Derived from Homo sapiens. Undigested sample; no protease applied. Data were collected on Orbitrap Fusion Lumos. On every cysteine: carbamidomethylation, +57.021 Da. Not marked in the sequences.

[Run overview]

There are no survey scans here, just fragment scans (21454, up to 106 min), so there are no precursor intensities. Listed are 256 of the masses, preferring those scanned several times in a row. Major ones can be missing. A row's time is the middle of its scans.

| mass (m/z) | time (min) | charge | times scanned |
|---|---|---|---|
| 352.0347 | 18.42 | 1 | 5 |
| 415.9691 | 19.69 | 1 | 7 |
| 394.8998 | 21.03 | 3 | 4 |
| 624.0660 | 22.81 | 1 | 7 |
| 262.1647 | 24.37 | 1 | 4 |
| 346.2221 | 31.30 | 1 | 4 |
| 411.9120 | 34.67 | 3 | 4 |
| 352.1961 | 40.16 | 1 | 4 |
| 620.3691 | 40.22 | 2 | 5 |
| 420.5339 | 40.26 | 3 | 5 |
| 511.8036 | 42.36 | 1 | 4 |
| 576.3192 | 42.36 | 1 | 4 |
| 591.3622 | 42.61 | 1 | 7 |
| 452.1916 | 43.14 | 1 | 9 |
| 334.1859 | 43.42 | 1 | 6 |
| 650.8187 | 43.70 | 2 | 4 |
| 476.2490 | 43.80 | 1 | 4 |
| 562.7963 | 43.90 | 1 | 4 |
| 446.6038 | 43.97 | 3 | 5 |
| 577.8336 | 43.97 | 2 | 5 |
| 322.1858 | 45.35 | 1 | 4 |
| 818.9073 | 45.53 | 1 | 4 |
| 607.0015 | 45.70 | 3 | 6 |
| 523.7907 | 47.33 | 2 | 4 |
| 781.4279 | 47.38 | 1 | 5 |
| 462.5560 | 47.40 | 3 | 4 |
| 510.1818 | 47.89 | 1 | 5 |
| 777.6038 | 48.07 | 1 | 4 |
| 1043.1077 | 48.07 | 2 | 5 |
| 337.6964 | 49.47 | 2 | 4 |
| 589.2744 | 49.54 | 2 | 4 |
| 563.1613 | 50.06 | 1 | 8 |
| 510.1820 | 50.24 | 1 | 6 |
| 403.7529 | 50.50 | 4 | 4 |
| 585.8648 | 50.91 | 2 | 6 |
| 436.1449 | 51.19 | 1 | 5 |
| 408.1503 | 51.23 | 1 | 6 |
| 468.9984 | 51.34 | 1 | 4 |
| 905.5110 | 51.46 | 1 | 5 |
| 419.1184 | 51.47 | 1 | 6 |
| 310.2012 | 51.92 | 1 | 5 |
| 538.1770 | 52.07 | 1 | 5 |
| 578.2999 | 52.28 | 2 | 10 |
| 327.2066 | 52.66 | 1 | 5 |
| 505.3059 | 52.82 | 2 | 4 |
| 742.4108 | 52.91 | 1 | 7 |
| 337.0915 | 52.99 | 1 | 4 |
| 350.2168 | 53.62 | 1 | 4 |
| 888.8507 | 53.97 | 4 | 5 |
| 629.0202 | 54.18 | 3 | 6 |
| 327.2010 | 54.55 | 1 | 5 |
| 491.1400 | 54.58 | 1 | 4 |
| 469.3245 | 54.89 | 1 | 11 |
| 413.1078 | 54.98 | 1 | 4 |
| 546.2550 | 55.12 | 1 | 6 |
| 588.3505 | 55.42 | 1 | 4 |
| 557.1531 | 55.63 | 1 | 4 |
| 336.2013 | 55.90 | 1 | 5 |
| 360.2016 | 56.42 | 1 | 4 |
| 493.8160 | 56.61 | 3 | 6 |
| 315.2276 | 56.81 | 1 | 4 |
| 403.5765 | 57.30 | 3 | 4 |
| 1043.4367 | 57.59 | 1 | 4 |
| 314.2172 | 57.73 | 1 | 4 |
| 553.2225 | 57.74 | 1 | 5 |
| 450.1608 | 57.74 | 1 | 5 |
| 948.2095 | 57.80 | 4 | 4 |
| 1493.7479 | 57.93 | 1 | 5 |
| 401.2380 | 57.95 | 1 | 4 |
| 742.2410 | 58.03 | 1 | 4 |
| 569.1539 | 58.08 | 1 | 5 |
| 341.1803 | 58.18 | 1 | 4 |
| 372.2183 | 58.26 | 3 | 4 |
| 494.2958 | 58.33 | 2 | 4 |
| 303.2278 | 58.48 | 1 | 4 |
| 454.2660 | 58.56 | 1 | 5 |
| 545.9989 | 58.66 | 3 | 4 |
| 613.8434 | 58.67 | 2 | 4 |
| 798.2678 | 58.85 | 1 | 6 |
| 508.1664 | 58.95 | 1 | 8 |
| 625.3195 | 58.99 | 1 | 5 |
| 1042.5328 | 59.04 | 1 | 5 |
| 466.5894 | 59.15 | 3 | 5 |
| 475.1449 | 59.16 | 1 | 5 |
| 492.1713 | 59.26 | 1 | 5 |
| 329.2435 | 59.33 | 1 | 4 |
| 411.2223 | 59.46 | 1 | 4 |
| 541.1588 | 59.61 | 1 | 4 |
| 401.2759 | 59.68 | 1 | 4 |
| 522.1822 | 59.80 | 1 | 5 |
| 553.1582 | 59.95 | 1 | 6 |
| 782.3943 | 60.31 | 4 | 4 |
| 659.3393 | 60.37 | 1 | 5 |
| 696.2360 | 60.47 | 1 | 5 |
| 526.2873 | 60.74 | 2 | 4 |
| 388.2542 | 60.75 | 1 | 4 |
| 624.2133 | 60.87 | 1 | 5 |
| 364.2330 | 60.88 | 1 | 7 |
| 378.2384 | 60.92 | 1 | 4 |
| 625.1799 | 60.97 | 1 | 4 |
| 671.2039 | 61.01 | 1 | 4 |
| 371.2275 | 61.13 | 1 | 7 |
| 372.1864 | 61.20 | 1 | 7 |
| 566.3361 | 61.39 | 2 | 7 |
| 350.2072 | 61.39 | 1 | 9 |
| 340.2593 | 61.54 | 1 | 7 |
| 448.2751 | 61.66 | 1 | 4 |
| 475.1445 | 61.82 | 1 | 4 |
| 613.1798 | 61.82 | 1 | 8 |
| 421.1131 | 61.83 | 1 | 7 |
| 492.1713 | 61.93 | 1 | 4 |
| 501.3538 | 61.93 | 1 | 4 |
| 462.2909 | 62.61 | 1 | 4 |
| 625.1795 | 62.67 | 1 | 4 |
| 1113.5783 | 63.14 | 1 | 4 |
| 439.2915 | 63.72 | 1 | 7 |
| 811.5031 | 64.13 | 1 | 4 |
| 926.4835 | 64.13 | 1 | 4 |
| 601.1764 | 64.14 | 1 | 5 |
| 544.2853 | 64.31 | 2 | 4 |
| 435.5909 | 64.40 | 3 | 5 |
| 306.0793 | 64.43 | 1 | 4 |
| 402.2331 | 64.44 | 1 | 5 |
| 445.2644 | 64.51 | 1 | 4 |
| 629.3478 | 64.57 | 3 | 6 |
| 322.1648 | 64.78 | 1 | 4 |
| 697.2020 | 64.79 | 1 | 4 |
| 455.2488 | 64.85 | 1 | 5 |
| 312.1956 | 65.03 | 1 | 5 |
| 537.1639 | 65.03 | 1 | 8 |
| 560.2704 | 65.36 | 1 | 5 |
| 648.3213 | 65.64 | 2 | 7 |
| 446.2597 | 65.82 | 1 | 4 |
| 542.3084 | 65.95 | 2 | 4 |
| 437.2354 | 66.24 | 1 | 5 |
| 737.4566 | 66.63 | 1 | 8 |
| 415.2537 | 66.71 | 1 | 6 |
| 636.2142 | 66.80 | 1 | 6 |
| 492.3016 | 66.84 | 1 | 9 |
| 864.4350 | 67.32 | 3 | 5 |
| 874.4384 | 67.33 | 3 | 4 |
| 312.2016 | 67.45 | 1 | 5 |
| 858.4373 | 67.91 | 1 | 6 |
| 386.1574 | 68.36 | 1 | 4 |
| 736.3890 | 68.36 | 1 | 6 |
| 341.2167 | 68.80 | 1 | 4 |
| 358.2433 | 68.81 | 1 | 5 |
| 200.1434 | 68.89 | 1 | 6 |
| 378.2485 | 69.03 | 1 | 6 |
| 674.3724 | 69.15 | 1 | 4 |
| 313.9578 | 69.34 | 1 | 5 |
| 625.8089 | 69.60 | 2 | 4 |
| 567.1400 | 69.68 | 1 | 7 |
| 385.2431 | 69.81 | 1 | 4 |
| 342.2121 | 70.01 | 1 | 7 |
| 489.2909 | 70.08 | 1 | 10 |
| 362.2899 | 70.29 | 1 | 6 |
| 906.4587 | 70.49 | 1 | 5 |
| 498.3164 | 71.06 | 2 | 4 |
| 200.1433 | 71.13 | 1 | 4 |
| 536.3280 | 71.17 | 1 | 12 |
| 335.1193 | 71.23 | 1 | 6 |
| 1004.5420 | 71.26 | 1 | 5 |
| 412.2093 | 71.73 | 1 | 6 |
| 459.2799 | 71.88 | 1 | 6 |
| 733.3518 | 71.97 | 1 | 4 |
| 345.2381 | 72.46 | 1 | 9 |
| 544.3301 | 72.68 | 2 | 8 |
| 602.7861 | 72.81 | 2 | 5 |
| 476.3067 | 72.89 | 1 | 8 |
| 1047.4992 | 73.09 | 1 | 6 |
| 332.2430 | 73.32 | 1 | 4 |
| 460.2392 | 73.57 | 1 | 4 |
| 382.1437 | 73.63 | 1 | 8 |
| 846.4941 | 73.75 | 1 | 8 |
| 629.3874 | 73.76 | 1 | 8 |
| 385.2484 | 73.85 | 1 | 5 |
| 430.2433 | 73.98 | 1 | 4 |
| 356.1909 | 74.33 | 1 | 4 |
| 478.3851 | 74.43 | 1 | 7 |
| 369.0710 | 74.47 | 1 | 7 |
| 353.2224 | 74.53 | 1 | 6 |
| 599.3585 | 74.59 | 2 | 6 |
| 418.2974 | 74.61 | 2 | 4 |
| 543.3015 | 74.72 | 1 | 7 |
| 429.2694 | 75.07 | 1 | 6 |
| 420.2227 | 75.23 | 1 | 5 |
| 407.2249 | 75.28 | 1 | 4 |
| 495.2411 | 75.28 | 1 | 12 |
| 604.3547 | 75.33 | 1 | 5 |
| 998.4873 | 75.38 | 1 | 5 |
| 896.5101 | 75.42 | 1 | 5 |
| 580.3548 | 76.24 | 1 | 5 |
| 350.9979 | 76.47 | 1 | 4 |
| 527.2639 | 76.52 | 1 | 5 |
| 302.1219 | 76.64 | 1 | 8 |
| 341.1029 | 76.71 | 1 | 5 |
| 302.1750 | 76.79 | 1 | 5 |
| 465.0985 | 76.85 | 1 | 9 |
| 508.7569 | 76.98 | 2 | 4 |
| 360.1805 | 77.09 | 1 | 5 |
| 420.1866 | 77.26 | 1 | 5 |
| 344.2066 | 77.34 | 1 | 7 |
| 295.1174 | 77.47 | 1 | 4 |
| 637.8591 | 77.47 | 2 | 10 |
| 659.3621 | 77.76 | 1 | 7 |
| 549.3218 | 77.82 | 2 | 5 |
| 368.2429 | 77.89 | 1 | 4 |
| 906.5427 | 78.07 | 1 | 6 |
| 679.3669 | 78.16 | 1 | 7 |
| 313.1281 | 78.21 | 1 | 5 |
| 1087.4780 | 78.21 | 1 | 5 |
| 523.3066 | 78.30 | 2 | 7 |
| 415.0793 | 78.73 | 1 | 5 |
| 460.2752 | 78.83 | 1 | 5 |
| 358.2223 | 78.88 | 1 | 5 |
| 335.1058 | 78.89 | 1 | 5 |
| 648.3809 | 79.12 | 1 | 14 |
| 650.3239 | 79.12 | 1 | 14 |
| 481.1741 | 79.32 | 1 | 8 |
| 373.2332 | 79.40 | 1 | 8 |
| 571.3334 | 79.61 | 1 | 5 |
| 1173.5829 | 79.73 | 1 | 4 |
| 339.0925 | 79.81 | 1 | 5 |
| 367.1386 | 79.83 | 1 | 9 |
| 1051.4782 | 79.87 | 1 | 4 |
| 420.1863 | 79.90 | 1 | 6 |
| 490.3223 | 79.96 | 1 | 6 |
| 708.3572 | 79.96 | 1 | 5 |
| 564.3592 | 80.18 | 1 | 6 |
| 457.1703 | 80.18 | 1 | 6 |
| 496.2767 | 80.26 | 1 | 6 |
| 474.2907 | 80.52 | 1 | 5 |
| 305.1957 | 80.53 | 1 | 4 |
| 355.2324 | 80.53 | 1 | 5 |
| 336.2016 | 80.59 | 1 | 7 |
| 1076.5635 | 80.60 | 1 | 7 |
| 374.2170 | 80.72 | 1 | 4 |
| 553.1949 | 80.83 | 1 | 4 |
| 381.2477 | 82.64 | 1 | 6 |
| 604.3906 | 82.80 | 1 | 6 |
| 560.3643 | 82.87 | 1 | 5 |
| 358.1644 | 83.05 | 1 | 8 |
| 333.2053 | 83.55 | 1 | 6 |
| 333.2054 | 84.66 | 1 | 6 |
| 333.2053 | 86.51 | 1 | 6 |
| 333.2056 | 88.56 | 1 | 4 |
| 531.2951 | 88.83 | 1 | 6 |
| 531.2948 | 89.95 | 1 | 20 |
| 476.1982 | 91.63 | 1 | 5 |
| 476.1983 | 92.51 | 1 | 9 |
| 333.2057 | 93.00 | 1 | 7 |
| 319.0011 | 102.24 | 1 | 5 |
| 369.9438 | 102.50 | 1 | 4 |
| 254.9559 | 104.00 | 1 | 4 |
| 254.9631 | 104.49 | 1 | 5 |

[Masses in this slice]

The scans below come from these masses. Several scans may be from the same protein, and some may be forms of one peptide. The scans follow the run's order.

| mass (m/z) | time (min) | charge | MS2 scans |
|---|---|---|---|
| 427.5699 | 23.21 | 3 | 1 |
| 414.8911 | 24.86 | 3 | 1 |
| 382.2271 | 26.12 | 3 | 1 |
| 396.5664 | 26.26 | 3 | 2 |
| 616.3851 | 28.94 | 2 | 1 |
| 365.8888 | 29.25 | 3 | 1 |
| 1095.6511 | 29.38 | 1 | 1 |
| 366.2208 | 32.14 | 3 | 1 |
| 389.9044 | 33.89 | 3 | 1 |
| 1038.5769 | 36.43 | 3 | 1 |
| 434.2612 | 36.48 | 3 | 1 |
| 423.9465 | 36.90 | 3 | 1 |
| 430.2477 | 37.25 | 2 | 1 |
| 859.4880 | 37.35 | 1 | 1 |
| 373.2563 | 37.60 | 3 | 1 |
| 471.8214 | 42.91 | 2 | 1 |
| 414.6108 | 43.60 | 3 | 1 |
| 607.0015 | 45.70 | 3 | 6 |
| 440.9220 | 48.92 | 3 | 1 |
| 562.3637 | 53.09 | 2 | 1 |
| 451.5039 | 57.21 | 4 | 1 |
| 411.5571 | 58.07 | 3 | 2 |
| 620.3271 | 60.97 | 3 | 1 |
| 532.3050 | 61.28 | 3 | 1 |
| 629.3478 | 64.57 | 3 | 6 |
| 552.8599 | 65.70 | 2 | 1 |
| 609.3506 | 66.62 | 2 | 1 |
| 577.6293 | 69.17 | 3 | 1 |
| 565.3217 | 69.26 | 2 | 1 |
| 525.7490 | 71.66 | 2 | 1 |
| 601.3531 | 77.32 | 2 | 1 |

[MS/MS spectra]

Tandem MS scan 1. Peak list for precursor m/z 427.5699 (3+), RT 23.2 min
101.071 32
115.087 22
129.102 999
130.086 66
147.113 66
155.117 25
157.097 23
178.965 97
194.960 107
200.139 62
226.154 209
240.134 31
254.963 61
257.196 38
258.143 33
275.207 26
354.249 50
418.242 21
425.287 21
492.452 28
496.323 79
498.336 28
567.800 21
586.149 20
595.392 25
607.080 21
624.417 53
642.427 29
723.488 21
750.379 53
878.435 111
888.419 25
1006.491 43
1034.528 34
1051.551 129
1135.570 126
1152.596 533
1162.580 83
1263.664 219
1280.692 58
Best match: KKAARDYETAK
ID confidence: likely
Not ruled out: TVGKNGSSFQKK [long shot]
Another sequence also explains some of the peaks.
Protein: Double-stranded RNA-specific adenosine deaminase (ADAR, P55265), if the peptide is right
Identified fragments under the best match: 147.113 = y1; 1152.596 = y10; 257.196 = b2; 129.102 = b2++; 200.139 = b4++; 567.800 = b10++; 130.086 = y1-NH3; 1006.491 = y9-H2O; 1135.570 = y10-NH3; 1280.692 = p

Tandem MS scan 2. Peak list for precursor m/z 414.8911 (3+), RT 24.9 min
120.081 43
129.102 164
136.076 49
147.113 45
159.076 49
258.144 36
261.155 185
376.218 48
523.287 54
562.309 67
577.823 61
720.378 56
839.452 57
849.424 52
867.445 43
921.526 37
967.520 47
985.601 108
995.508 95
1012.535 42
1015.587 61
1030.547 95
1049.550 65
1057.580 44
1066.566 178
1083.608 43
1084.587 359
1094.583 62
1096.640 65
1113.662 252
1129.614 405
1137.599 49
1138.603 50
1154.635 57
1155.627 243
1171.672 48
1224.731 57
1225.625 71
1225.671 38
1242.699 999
Best match: SAYRNKFTQK
ID confidence: near certain
Not ruled out: none in contention
Protein: Carbohydrate sulfotransferase 11 (CHST11, Q9NPF2)
Identified fragments: 147.113 = y1; 376.218 = y3; 523.287 = y4; 921.526 = y7; 1084.587 = y8; 1155.627 = y9; 159.076 = b2; 720.378 = b6; 867.445 = b7; 129.102 = y1-H2O; 258.144 = y2-NH3; 1138.603 = y9-NH3; 839.452 = a7; 562.309 = internal-YRNK; 120.081 = imm F; 136.076 = imm Y

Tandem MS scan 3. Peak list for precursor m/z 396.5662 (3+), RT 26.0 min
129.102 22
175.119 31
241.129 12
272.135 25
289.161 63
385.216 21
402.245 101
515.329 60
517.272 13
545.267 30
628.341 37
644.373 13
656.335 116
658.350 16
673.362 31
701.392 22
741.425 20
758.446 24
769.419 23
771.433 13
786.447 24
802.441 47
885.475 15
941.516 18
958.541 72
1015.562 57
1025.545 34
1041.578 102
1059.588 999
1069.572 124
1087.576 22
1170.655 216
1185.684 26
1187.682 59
Best match: KTRTGELINR
ID confidence: near certain
Not ruled out: none in contention
Protein: ATP-binding cassette sub-family B member 10, mitochondrial (ABCB10, Q9NRK6)
Identified fragments: 175.119 = y1; 289.161 = y2; 402.245 = y3; 515.329 = y4; 644.373 = y5; 701.392 = y6; 802.441 = y7; 958.541 = y8; 1059.588 = y9; 673.362 = b6; 786.447 = b7; 272.135 = y2-NH3; 385.216 = y3-NH3; 941.516 = y8-NH3; 1041.578 = y9-H2O; 656.335 = b6-NH3; 769.419 = b7-NH3; 758.446 = a7; 1187.682 = p

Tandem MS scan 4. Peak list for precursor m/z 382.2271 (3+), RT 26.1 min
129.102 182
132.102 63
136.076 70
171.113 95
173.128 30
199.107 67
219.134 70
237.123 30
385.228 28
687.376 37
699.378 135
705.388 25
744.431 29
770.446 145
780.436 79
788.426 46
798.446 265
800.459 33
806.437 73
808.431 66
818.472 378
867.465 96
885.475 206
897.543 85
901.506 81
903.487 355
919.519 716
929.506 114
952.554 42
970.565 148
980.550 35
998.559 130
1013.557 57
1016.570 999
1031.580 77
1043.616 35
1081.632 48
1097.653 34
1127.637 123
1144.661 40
Best match: KPTSERKVSL
ID confidence: near certain
Not ruled out: none in contention
Protein: Kinetochore protein NDC80 homolog (NDC80, O14777)
Identified fragments: 132.102 = y1; 219.134 = y2; 818.472 = y7; 919.519 = y8; 1016.570 = y9; 699.378 = b6; 800.459 = y7-H2O; 901.506 = y8-H2O; 998.559 = y9-H2O; 199.107 = b4-NH3++; 1144.661 = p

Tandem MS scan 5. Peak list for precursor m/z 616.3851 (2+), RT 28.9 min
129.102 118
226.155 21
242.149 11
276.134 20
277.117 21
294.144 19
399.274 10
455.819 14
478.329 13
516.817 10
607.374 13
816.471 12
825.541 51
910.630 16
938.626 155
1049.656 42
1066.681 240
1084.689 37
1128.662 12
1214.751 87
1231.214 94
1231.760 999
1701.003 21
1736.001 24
Best match: KKRKGQVIQF
ID confidence: very likely
Not ruled out: none in contention
Protein: Large ribosomal subunit protein eL42 (RPL36A, P83881) (or a close relative)
Identified fragments: 294.144 = y2; 825.541 = b7; 938.626 = b8; 1066.681 = b9; 276.134 = y2-H2O; 277.117 = y2-NH3; 1049.656 = b9-NH3; 910.630 = a8; 607.374 = p-H2O++; 1231.760 = p

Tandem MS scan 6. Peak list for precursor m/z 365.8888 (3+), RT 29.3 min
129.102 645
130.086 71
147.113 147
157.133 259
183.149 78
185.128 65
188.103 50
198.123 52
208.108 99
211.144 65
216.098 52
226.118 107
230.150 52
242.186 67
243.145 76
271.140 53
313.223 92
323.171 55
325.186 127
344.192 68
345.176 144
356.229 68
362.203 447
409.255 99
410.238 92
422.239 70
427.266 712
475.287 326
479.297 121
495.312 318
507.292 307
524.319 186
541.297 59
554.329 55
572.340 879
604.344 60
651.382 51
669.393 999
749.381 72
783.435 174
Best match: ALKNPPINTK
ID confidence: near certain
Not ruled out: none in contention
Protein: Actin-related protein 2/3 complex subunit 5 (ARPC5, O15511)
Identified fragments: 147.113 = y1; 362.203 = y3; 475.287 = y4; 572.340 = y5; 669.393 = y6; 783.435 = y7; 185.128 = b2; 313.223 = b3; 427.266 = b4; 524.319 = b5; 129.102 = y1-H2O; 130.086 = y1-NH3; 230.150 = y2-H2O; 344.192 = y3-H2O; 345.176 = y3-NH3; 554.329 = y5-H2O; 651.382 = y6-H2O; 409.255 = b4-H2O; 410.238 = b4-NH3; 507.292 = b5-NH3; 604.344 = b6-NH3; 157.133 = a2; 183.149 = internal-PI-CO; 188.103 = internal-NT-CO; 211.144 = internal-PI; 216.098 = internal-NT; 242.186 = internal-LK; 243.145 = internal-KN; 325.186 = internal-PIN; 356.229 = internal-LKN; 422.239 = internal-NPPI

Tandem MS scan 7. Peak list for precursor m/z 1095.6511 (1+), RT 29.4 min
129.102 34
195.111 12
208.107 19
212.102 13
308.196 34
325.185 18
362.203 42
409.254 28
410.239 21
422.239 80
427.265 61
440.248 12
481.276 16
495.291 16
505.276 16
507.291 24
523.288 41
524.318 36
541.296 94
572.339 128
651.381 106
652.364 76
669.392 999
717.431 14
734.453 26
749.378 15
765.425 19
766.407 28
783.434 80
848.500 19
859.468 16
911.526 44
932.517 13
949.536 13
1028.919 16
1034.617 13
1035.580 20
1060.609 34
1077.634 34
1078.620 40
The same neutral mass as scan 6, in a different charge state and at about the same time. Recurring here: that scan's b4, b5, y3, y5, y6 and y7.
Best match: ALKNPPINTK
ID confidence: near certain
Not ruled out: none in contention
Protein: Actin-related protein 2/3 complex subunit 5 (ARPC5, O15511)
Identified fragments: 362.203 = y3; 572.339 = y5; 669.392 = y6; 783.434 = y7; 911.526 = y8; 427.265 = b4; 524.318 = b5; 734.453 = b7; 848.500 = b8; 949.536 = b9; 129.102 = y1-H2O; 651.381 = y6-H2O; 652.364 = y6-NH3; 765.425 = y7-H2O; 766.407 = y7-NH3; 507.291 = b5-NH3; 717.431 = b7-NH3; 932.517 = b9-NH3; 1077.634 = p-H2O; 1078.620 = p-NH3; 195.111 = internal-PP; 212.102 = internal-NP; 308.196 = internal-PPI; 325.185 = internal-PIN; 422.239 = internal-NPPI; 523.288 = internal-PPINT

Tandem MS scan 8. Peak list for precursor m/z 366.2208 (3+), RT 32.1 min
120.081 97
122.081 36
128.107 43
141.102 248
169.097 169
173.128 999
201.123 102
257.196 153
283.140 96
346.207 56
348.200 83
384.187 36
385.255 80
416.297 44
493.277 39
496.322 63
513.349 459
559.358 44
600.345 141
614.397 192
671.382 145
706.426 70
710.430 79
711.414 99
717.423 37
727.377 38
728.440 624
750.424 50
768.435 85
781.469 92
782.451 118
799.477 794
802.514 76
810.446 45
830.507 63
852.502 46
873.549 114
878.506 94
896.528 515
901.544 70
Best match: SLPANTPLRK
ID confidence: near certain
Not ruled out: none in contention
Protein: Cell division cycle-associated protein 2 (CDCA2, Q69YH5)
Identified fragments: 416.297 = y3; 513.349 = y4; 614.397 = y5; 728.440 = y6; 799.477 = y7; 896.528 = y8; 201.123 = b2; 496.322 = y4-NH3; 710.430 = y6-H2O; 711.414 = y6-NH3; 781.469 = y7-H2O; 782.451 = y7-NH3; 173.128 = a2; 141.102 = internal-PA-CO; 169.097 = internal-PA; 283.140 = internal-PAN; 384.187 = internal-PANT

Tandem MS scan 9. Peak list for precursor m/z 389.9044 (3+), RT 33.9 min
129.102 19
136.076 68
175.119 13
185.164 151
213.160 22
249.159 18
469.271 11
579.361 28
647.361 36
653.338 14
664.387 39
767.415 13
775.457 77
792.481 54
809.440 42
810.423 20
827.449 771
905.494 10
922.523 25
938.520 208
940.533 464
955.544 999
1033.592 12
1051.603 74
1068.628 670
Best match: VIYGRYLRK
ID confidence: near certain
Not ruled out: none in contention
Protein: ATP-binding cassette sub-family B member 10, mitochondrial (ABCB10, Q9NRK6)
Identified fragments: 579.361 = y4; 792.481 = y6; 955.544 = y7; 1068.628 = y8; 213.160 = b2; 129.102 = y1-H2O; 775.457 = y6-NH3; 938.520 = y7-NH3; 1051.603 = y8-NH3; 185.164 = a2; 136.076 = imm Y

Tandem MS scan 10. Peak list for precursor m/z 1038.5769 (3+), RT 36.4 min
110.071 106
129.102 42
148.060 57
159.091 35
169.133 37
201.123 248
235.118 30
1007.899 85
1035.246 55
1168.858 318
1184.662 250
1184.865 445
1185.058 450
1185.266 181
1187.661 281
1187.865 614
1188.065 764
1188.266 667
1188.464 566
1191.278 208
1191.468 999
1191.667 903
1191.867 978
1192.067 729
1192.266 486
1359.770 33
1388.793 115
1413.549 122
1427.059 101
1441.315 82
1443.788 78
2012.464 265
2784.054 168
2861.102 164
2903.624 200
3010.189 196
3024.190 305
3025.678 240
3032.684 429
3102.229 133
Best match: no reliable match

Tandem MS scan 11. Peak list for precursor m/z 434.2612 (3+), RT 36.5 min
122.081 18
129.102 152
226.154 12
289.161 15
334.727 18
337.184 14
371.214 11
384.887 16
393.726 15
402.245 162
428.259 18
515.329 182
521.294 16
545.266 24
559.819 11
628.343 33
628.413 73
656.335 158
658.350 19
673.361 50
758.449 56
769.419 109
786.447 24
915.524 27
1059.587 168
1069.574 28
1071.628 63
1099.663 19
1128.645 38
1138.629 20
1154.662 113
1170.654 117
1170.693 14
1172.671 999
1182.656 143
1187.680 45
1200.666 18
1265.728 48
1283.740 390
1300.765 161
Against scan 3, the neutral mass is about 113.08 Da heavier. The peaks in common include that scan's b6 and b7. Shifted by that mass: that scan's y2 to 402.245 (y3 here), y3 to 515.329 (y4 here), y4 to 628.413 (y5 here), y7 to 915.524 (y8 here), y8 to 1071.628 (y9 here).
Best match: KTRTGELINRL
ID confidence: near certain
Not ruled out: none in contention
Protein: ATP-binding cassette sub-family B member 10, mitochondrial (ABCB10, Q9NRK6)
Identified fragments: 402.245 = y3; 515.329 = y4; 628.413 = y5; 915.524 = y8; 1071.628 = y9; 1172.671 = y10; 673.361 = b6; 337.184 = b6++; 786.447 = b7; 393.726 = b7++; 1154.662 = y10-H2O; 656.335 = b6-NH3; 769.419 = b7-NH3; 758.449 = a7; 428.259 = p-H2O+++; 1300.765 = p

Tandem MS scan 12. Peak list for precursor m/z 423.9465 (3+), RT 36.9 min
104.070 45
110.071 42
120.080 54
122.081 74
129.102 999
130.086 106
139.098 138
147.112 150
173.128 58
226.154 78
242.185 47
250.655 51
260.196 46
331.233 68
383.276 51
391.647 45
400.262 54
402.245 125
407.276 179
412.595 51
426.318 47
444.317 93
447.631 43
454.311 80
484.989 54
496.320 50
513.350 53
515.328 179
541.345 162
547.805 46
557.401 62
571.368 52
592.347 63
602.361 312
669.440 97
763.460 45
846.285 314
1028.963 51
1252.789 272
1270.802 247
Best match: KLKQSQLLALK
ID confidence: very likely
Not ruled out: none in contention
Protein: CDK5 regulatory subunit-associated protein 3 (CDK5RAP3, Q96JB5)
Identified fragments: 147.112 = y1; 260.196 = y2; 331.233 = y3; 444.317 = y4; 557.401 = y5; 571.368 = y10++; 242.185 = b2; 129.102 = y1-H2O; 130.086 = y1-NH3

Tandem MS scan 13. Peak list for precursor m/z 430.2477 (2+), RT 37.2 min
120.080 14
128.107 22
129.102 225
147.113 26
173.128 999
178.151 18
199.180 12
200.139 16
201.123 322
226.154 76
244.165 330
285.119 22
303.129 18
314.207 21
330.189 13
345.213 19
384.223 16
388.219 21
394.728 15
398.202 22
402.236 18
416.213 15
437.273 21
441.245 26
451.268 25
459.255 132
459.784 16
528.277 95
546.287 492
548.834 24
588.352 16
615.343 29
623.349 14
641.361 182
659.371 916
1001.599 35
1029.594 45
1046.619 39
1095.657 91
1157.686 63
Best match: SILSGGTPK
ID confidence: near certain
Not ruled out: none in contention
Protein: M-phase inducer phosphatase 3 (CDC25C, P30307)
Identified fragments: 147.113 = y1; 244.165 = y2; 345.213 = y3; 402.236 = y4; 459.255 = y5; 546.287 = y6; 659.371 = y7; 330.189 = y7++; 201.123 = b2; 314.207 = b3; 129.102 = y1-H2O; 226.154 = y2-H2O; 384.223 = y4-H2O; 441.245 = y5-H2O; 528.277 = y6-H2O; 641.361 = y7-H2O; 173.128 = a2; 303.129 = internal-SGGT

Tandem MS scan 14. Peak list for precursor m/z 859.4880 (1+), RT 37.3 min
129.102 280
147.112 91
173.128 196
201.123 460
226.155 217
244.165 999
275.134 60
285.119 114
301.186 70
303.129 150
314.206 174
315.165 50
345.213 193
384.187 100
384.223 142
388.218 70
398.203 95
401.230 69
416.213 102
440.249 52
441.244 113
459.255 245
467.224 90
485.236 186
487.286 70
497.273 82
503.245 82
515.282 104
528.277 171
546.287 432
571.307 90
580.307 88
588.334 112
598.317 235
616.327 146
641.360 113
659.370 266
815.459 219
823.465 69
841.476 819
The same neutral mass as scan 13, in a different charge state and at about the same time. Shared peaks include that scan's b2, b3, y1, y2, y3, y5, y6 and y7.
Best match: SILSGGTPK
ID confidence: near certain
Not ruled out: none in contention
Protein: M-phase inducer phosphatase 3 (CDC25C, P30307)
Identified fragments: 147.112 = y1; 244.165 = y2; 345.213 = y3; 459.255 = y5; 546.287 = y6; 659.370 = y7; 201.123 = b2; 314.206 = b3; 515.282 = b6; 616.327 = b7; 129.102 = y1-H2O; 226.155 = y2-H2O; 384.223 = y4-H2O; 441.244 = y5-H2O; 528.277 = y6-H2O; 641.360 = y7-H2O; 440.249 = b5-H2O; 497.273 = b6-H2O; 598.317 = b7-H2O; 173.128 = a2; 487.286 = a6; 588.334 = a7; 841.476 = p-H2O; 303.129 = internal-SGGT; 315.165 = internal-LSGG

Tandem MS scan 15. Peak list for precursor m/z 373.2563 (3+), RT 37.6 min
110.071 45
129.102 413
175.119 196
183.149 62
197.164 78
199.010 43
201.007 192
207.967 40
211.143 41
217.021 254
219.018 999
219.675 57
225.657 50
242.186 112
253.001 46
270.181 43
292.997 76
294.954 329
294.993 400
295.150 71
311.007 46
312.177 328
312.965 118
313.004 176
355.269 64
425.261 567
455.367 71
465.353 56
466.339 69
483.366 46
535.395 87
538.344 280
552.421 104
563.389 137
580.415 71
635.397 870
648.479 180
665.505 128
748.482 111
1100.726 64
Best match: KLKIPLIHR
ID confidence: near certain
Not ruled out: none in contention
Protein: Lysosomal acid glucosylceramidase (GBA1, P04062)
Identified fragments: 175.119 = y1; 312.177 = y2; 425.261 = y3; 538.344 = y4; 635.397 = y5; 748.482 = y6; 242.186 = b2; 483.366 = b4; 580.415 = b5; 295.150 = y2-NH3; 465.353 = b4-H2O; 466.339 = b4-NH3; 563.389 = b5-NH3; 455.367 = a4; 552.421 = a5; 183.149 = internal-IP-CO; 211.143 = internal-IP; 355.269 = internal-LKI; 110.071 = imm H

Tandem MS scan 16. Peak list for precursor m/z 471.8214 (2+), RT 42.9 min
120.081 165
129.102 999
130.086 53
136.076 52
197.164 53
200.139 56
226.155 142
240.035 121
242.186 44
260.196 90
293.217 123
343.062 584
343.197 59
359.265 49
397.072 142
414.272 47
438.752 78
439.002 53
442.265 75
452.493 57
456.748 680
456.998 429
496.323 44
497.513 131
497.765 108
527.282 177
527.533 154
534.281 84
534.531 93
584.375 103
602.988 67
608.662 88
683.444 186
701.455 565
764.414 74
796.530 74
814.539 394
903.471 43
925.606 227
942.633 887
Best match: KLSAAIVLK
ID confidence: very likely
Not ruled out: none in contention
Protein: Nuclear pore complex protein Nup133 (NUP133, Q8WUM0)
Identified fragments: 260.196 = y2; 359.265 = y3; 701.455 = y7; 814.539 = y8; 242.186 = b2; 584.375 = b6; 683.444 = b7; 796.530 = b8; 129.102 = y1-H2O; 130.086 = y1-NH3; 942.633 = p; 343.197 = internal-LSAA

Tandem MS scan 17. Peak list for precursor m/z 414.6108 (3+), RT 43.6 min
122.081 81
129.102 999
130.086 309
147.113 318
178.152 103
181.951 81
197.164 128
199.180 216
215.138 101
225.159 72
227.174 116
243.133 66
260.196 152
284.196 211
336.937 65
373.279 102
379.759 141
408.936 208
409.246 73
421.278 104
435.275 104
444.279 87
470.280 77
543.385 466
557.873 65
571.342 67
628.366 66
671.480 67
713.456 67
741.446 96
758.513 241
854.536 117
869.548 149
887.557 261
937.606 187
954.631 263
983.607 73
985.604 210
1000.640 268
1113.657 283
Best match: KLLESKGLLLK
ID confidence: near certain
Not ruled out: none in contention
Protein: Probable arginine--tRNA ligase, mitochondrial (RARS2, Q5T160)
Identified fragments: 147.113 = y1; 260.196 = y2; 373.279 = y3; 543.385 = y5; 671.480 = y6; 758.513 = y7; 379.759 = y7++; 887.557 = y8; 444.279 = y8++; 1000.640 = y9; 571.342 = b5; 869.548 = b8; 435.275 = b8++; 129.102 = y1-H2O; 130.086 = y1-NH3; 983.607 = y9-NH3; 225.159 = b2-NH3; 408.936 = p-NH3+++; 199.180 = internal-LL-CO; 215.138 = internal-LE-CO; 227.174 = internal-LL; 243.133 = internal-LE; 284.196 = internal-GLL

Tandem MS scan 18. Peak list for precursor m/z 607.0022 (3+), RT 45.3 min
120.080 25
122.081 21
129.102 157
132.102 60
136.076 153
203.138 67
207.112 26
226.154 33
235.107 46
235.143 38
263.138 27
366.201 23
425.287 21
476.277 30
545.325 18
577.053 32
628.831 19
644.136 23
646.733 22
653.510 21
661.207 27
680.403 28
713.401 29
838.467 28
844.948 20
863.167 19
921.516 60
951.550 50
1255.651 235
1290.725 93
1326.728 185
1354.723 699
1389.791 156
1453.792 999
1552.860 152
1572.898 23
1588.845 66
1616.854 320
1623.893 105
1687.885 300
Best match: HAKRKTVTAM(ox)DVVYAL
ID confidence: very likely
Not ruled out: none in contention
Protein: Histone H4 (H4C1, P62805)
Identified fragments: 132.102 = y1; 203.138 = y2; 366.201 = y3; 1255.651 = b11; 1354.723 = b12; 1453.792 = b13; 1616.854 = b14; 1687.885 = b15; 1290.725 = b12-CH4SO; 1389.791 = b13-CH4SO; 1552.860 = b14-CH4SO; 1623.893 = b15-CH4SO; 1326.728 = a12; 207.112 = internal-YA-CO; 235.107 = internal-YA; 235.143 = internal-VY-CO; 263.138 = internal-VY; 136.076 = imm Y

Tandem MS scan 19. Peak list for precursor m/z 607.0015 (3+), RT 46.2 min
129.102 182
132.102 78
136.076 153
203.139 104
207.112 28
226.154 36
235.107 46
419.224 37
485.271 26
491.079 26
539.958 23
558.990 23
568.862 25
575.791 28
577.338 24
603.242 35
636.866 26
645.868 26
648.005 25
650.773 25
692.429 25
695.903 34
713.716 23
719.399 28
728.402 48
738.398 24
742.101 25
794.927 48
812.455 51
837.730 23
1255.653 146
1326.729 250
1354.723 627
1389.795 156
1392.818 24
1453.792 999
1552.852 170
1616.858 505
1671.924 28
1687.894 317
The same precursor as scan 18. Shared peaks include that scan's b11, b12, b13, b14, b15, y1 and y2.
Best match: HAKRKTVTAM(ox)DVVYAL
ID confidence: very likely
Not ruled out: none in contention
Protein: Histone H4 (H4C1, P62805)
Identified fragments: 132.102 = y1; 203.139 = y2; 1255.653 = b11; 1354.723 = b12; 1453.792 = b13; 1616.858 = b14; 1687.894 = b15; 1389.795 = b13-CH4SO; 1552.852 = b14-CH4SO; 1326.729 = a12; 207.112 = internal-YA-CO; 235.107 = internal-YA; 136.076 = imm Y

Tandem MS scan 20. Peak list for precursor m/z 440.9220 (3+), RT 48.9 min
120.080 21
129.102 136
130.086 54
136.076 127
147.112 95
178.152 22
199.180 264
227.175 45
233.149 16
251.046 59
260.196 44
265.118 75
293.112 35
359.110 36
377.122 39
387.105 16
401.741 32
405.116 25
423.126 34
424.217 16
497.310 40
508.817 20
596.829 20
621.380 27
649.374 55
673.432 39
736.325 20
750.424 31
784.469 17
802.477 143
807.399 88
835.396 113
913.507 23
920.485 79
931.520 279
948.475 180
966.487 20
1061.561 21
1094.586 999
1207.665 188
Best match: LIYEETRGVLK
ID confidence: near certain
Not ruled out: none in contention
Protein: Histone H4 (H4C1, P62805)
Identified fragments: 147.112 = y1; 260.196 = y2; 673.432 = y6; 802.477 = y7; 401.741 = y7++; 931.520 = y8; 1094.586 = y9; 1207.665 = y10; 227.175 = b2; 1061.561 = b9; 129.102 = y1-H2O; 130.086 = y1-NH3; 784.469 = y7-H2O; 913.507 = y8-H2O; 199.180 = a2; 265.118 = internal-YE-CO; 293.112 = internal-YE; 136.076 = imm Y

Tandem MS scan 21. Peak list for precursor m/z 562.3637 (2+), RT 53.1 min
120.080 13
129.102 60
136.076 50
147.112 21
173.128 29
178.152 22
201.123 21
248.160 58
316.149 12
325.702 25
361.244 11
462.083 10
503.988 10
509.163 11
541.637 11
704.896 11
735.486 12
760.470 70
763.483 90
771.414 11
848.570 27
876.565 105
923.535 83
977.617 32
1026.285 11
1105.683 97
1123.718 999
Best match: VRVPTIPITK
ID confidence: very likely
Not ruled out: none in contention
Protein: Lysine-specific demethylase 2A (KDM2A, Q9Y2K7)
Identified fragments: 147.112 = y1; 248.160 = y2; 361.244 = y3; 763.483 = b7; 876.565 = b8; 977.617 = b9; 129.102 = y1-H2O; 735.486 = a7; 848.570 = a8; 1123.718 = p

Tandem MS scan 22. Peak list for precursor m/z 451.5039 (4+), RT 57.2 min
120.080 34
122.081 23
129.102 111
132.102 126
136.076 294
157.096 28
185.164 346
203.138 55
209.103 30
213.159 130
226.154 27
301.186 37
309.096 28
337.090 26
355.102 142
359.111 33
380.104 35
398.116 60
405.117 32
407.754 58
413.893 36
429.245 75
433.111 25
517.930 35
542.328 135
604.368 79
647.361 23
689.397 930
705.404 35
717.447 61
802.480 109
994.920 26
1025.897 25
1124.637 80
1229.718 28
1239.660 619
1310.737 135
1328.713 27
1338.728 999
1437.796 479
Compared with scan 19, the neutral mass is about 16.00 Da lighter. The peaks in common include scan 19's y1 and y2. Shifted by that mass: that scan's b11 to 1239.660, b12 to 1338.728, b13 to 1437.796.
Best match: HAKRKTVTAMDVVYAL
ID confidence: very likely
Not ruled out: none in contention
Protein: Histone H4 (H4C1, P62805)
Identified fragments: 132.102 = y1; 203.138 = y2; 209.103 = b2; 1124.637 = b10; 1239.660 = b11; 413.893 = b11+++; 1338.728 = b12; 1437.796 = b13; 604.368 = b5-NH3; 1310.737 = a12; 136.076 = imm Y

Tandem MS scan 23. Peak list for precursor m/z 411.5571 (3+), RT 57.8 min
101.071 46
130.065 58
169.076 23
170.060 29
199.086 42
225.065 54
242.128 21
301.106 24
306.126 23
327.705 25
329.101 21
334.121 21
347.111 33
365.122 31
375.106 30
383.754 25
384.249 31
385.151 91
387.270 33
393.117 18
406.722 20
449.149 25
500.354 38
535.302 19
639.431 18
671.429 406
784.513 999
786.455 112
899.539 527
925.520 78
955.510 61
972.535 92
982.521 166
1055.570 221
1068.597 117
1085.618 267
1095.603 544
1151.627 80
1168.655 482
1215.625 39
Best match: M(ox)WDQRLVRL
ID confidence: near certain
Not ruled out: none in contention
Protein: Rho GTPase-activating protein 11A (ARHGAP11A, Q6P4F7)
Identified fragments: 387.270 = y3; 500.354 = y4; 784.513 = y6; 899.539 = y7; 1085.618 = y8; 334.121 = b2; 449.149 = b3; 639.431 = y5-NH3; 384.249 = y6-NH3++; 1068.597 = y8-NH3; 385.151 = b3-CH4SO; 306.126 = a2; 101.071 = imm Q

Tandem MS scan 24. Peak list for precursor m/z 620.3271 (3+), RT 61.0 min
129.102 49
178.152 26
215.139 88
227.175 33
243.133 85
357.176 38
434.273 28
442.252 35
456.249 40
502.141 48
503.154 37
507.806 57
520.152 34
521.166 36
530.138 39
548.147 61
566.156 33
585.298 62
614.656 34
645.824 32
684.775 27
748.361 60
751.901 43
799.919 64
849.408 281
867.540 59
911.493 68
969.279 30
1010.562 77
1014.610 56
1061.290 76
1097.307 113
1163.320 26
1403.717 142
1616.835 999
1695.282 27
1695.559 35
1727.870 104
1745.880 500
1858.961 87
Best match: LENVIRDAVTYTEHAK
ID confidence: near certain
Not ruled out: none in contention
Protein: Histone H4 (H4C1, P62805)
Identified fragments: 585.298 = y5; 748.361 = y6; 849.408 = y7; 645.824 = y11++; 1403.717 = y12; 751.901 = y13++; 1616.835 = y14; 1745.880 = y15; 243.133 = b2; 357.176 = b3; 456.249 = b4; 911.493 = b8; 1010.562 = b9; 129.102 = y1-H2O; 799.919 = y14-H2O++; 1727.870 = y15-H2O; 215.139 = a2; 614.656 = p-NH3+++; 1858.961 = p

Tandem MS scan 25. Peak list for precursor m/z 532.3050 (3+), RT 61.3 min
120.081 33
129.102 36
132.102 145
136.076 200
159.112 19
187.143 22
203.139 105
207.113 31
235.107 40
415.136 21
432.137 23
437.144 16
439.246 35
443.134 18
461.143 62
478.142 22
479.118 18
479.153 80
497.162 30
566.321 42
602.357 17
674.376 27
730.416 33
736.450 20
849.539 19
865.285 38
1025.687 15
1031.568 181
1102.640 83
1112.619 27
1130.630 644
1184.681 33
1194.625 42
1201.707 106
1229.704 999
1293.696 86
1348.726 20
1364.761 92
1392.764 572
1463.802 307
Against scan 22, the neutral mass is about 208.09 Da lighter. Shared peaks include that scan's y1 and y2. Shifted by that mass: scan 22's b11 to 1031.568 (b9 here), b12 to 1130.630 (b10 here), b13 to 1229.704 (b11 here).
Best match: KRKTVTAMDVVYAL
ID confidence: very likely
Not ruled out: none in contention
Protein: Histone H4 (H4C1, P62805)
Identified fragments: 132.102 = y1; 203.139 = y2; 1031.568 = b9; 1130.630 = b10; 1229.704 = b11; 1392.764 = b12; 1463.802 = b13; 1112.619 = b10-H2O; 1102.640 = a10; 1201.707 = a11; 207.113 = internal-YA-CO; 235.107 = internal-YA; 136.076 = imm Y

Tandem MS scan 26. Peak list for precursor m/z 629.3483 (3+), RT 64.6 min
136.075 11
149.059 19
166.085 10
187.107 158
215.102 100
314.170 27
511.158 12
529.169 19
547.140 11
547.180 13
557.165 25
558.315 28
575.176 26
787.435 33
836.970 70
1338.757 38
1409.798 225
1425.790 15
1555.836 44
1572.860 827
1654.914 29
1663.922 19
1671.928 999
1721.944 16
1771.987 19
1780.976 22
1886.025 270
Best match: DVVYALKRQGRTLYGF
ID confidence: very likely
Not ruled out: none in contention
Protein: Histone H4 (H4C1, P62805)
Identified fragments: 166.085 = y1; 1338.757 = y11; 1409.798 = y12; 1572.860 = y13; 1671.928 = y14; 215.102 = b2; 314.170 = b3; 1663.922 = b14; 1555.836 = y13-NH3; 1654.914 = y14-NH3; 187.107 = a2; 1886.025 = p; 136.075 = imm Y

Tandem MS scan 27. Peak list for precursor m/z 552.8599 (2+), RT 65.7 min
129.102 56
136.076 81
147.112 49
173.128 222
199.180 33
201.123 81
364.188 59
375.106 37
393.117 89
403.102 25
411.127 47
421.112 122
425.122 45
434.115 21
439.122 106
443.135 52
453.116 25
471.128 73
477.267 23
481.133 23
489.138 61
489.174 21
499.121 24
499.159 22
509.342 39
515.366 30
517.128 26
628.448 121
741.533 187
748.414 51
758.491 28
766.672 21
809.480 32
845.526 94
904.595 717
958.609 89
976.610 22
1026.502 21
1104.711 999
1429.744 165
Best match: SLYLLRVLK
ID confidence: near certain
Not ruled out: none in contention
Protein: Myb-binding protein 1A (MYBBP1A, Q9BQG0)
Identified fragments: 147.112 = y1; 515.366 = y4; 628.448 = y5; 741.533 = y6; 904.595 = y7; 509.342 = y8++; 201.123 = b2; 364.188 = b3; 477.267 = b4; 845.526 = b7; 958.609 = b8; 129.102 = y1-H2O; 173.128 = a2; 1104.711 = p; 136.076 = imm Y

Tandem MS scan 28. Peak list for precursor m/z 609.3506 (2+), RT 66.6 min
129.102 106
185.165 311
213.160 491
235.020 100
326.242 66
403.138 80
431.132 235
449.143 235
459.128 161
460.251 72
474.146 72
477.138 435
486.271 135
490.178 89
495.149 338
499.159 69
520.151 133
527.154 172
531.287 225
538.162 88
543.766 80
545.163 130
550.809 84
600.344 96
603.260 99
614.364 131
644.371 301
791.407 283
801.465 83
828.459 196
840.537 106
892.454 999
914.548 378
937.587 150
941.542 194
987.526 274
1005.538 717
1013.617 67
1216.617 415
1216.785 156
Best match: VLLTM(ox)IARVAD
ID confidence: near certain
Not ruled out: none in contention
Protein: Vesicle-trafficking protein SEC22b (SEC22B, O75396)
Identified fragments: 460.251 = y4; 531.287 = y5; 644.371 = y6; 791.407 = y7; 892.454 = y8; 1005.538 = y9; 213.160 = b2; 326.242 = b3; 914.548 = b8; 1013.617 = b9; 828.459 = y8-CH4SO; 941.542 = y9-CH4SO; 987.526 = y9-H2O; 550.809 = y10-H2O++; 185.165 = a2; 600.344 = p-H2O++

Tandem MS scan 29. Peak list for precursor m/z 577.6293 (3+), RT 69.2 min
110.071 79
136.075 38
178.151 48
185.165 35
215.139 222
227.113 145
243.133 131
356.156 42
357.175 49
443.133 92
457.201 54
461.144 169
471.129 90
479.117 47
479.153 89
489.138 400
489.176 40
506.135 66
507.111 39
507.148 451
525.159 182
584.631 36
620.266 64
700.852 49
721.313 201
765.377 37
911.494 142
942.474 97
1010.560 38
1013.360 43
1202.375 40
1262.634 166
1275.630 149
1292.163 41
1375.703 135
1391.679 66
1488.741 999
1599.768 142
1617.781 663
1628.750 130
Against scan 24, the neutral mass is about 128.09 Da lighter. The peaks in common include that scan's b2, b3, b8 and b9. Moved by the same mass: scan 24's y5 to 457.201 (y4 here), y6 to 620.266 (y5 here), y7 to 721.313 (y6 here), y12 to 1275.630 (y11 here), y14 to 1488.741 (y13 here).
Best match: LENVIRDAVTYTEHA
ID confidence: near certain
Not ruled out: none in contention
Protein: Histone H4 (H4C1, P62805)
Identified fragments: 227.113 = y2; 356.156 = y3; 457.201 = y4; 620.266 = y5; 721.313 = y6; 1275.630 = y11; 1488.741 = y13; 1617.781 = y14; 243.133 = b2; 357.175 = b3; 911.494 = b8; 1010.560 = b9; 1599.768 = y14-H2O; 215.139 = a2; 110.071 = imm H; 136.075 = imm Y

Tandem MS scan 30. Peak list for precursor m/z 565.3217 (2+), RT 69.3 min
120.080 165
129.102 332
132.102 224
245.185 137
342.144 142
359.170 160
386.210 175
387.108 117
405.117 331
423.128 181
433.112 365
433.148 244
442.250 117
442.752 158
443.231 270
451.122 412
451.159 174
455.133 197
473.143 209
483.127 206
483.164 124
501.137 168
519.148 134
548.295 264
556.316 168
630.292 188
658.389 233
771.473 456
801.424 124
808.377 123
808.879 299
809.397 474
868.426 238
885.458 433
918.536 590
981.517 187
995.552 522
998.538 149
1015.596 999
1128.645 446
Best match: NPFLRQELL
ID confidence: near certain
Not ruled out: none in contention
Protein: Cytoskeleton-associated protein 5 (CKAP5, Q14008)
Identified fragments: 132.102 = y1; 245.185 = y2; 658.389 = y5; 771.473 = y6; 918.536 = y7; 1015.596 = y8; 359.170 = b3; 885.458 = b7; 443.231 = b7++; 998.538 = b8; 342.144 = b3-NH3; 868.426 = b7-NH3; 981.517 = b8-NH3; 556.316 = p-H2O++; 120.080 = imm F

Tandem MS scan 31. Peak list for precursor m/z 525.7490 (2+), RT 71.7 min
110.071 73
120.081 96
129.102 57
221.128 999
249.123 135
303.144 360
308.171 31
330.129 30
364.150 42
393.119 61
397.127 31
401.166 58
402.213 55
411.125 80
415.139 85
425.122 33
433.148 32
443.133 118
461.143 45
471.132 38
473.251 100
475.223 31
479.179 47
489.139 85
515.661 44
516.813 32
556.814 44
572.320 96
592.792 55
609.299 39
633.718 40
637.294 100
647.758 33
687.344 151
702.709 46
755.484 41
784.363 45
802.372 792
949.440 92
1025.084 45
Best match: TFDDVAVHF
ID confidence: near certain
Not ruled out: none in contention
Protein: Zinc finger protein 777 (ZNF777, Q9ULD5)
Identified fragments: 303.144 = y2; 402.213 = y3; 473.251 = y4; 572.320 = y5; 687.344 = y6; 802.372 = y7; 949.440 = y8; 475.223 = y8++; 249.123 = b2; 364.150 = b3; 479.179 = b4; 784.363 = y7-H2O; 221.128 = a2; 308.171 = internal-AVH; 330.129 = internal-DDV; 401.166 = internal-DDVA; 110.071 = imm H; 120.081 = imm F

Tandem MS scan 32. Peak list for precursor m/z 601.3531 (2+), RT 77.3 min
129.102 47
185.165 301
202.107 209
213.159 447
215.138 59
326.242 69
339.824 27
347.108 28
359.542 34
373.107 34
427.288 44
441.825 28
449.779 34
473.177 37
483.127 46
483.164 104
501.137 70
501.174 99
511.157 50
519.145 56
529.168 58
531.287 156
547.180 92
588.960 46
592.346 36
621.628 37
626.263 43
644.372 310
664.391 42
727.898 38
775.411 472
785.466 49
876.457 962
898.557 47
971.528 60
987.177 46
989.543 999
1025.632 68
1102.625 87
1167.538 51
Compared with scan 28, the neutral mass is about 15.99 Da lighter. Shared peaks include scan 28's b2, b3, y5 and y6. Shifted by that mass: that scan's b8 to 898.557, y7 to 775.411, y8 to 876.457, y9 to 989.543.
Best match: VLLTMIARVAD
ID confidence: near certain
Not ruled out: none in contention
Protein: Vesicle-trafficking protein SEC22b (SEC22B, O75396)
Identified fragments: 531.287 = y5; 644.372 = y6; 775.411 = y7; 876.457 = y8; 989.543 = y9; 1102.625 = y10; 213.159 = b2; 326.242 = b3; 427.288 = b4; 898.557 = b8; 449.779 = b8++; 971.528 = y9-H2O; 185.165 = a2; 592.346 = p-H2O++; 215.138 = internal-LT

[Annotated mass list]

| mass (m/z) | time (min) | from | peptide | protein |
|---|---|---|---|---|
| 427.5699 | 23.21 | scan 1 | KKAARDYETAK (uncertain) | ADAR, if the peptide is right |
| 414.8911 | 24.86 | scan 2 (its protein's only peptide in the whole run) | SAYRNKFTQK | CHST11 (rests on one peptide) |
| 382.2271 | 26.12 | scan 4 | KPTSERKVSL | NDC80 |
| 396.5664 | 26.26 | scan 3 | KTRTGELINR | ABCB10 |
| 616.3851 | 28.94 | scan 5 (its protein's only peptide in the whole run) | KKRKGQVIQF | RPL36A (or a close relative) (rests on one peptide) |
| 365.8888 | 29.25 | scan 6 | ALKNPPINTK | ARPC5 |
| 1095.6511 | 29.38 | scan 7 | ALKNPPINTK | ARPC5 |
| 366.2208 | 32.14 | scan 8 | SLPANTPLRK | CDCA2 |
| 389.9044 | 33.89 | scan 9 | VIYGRYLRK | ABCB10 |
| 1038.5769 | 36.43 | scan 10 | not assigned | - |
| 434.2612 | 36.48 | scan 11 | KTRTGELINRL | ABCB10 |
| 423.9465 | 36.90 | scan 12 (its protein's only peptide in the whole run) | KLKQSQLLALK | CDK5RAP3 (rests on one peptide) |
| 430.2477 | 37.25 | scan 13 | SILSGGTPK | CDC25C |
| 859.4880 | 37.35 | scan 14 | SILSGGTPK | CDC25C |
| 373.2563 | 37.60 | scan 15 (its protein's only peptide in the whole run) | KLKIPLIHR | GBA1 (rests on one peptide) |
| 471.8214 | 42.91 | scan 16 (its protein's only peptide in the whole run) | KLSAAIVLK | NUP133 (rests on one peptide) |
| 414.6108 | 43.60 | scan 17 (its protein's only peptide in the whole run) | KLLESKGLLLK | RARS2 (rests on one peptide) |
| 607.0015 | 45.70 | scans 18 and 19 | HAKRKTVTAM(ox)DVVYAL | H4C1 |
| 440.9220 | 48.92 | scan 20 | LIYEETRGVLK | H4C1 |
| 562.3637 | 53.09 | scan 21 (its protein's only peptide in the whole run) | VRVPTIPITK | KDM2A (rests on one peptide) |
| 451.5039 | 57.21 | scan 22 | HAKRKTVTAMDVVYAL | H4C1 |
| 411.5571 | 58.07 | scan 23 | M(ox)WDQRLVRL | ARHGAP11A |
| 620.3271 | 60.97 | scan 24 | LENVIRDAVTYTEHAK | H4C1 |
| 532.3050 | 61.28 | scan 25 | KRKTVTAMDVVYAL | H4C1 |
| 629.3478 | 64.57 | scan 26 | DVVYALKRQGRTLYGF | H4C1 |
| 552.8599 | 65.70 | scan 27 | SLYLLRVLK | MYBBP1A |
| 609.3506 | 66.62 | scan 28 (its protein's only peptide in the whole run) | VLLTM(ox)IARVAD | SEC22B (rests on one peptide) |
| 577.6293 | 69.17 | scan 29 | LENVIRDAVTYTEHA | H4C1 |
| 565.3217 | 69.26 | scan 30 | NPFLRQELL | CKAP5 |
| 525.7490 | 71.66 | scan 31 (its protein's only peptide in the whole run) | TFDDVAVHF | ZNF777 (rests on one peptide) |
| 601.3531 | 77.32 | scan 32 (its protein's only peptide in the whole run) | VLLTMIARVAD | SEC22B (rests on one peptide) |

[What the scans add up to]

- Scans 3, 9 and 11: 3 peptides of ATP-binding cassette sub-family B member 10, mitochondrial (ABCB10, Q9NRK6). These scans cover residues 265-275 and 330-338 of its 738 residues.
- Scans 18, 19, 20, 22, 24, 25, 26 and 29: 6 peptides of Histone H4 (H4C1, P62805). These scans cover residues 50-60 and 63-101 of its 103 residues.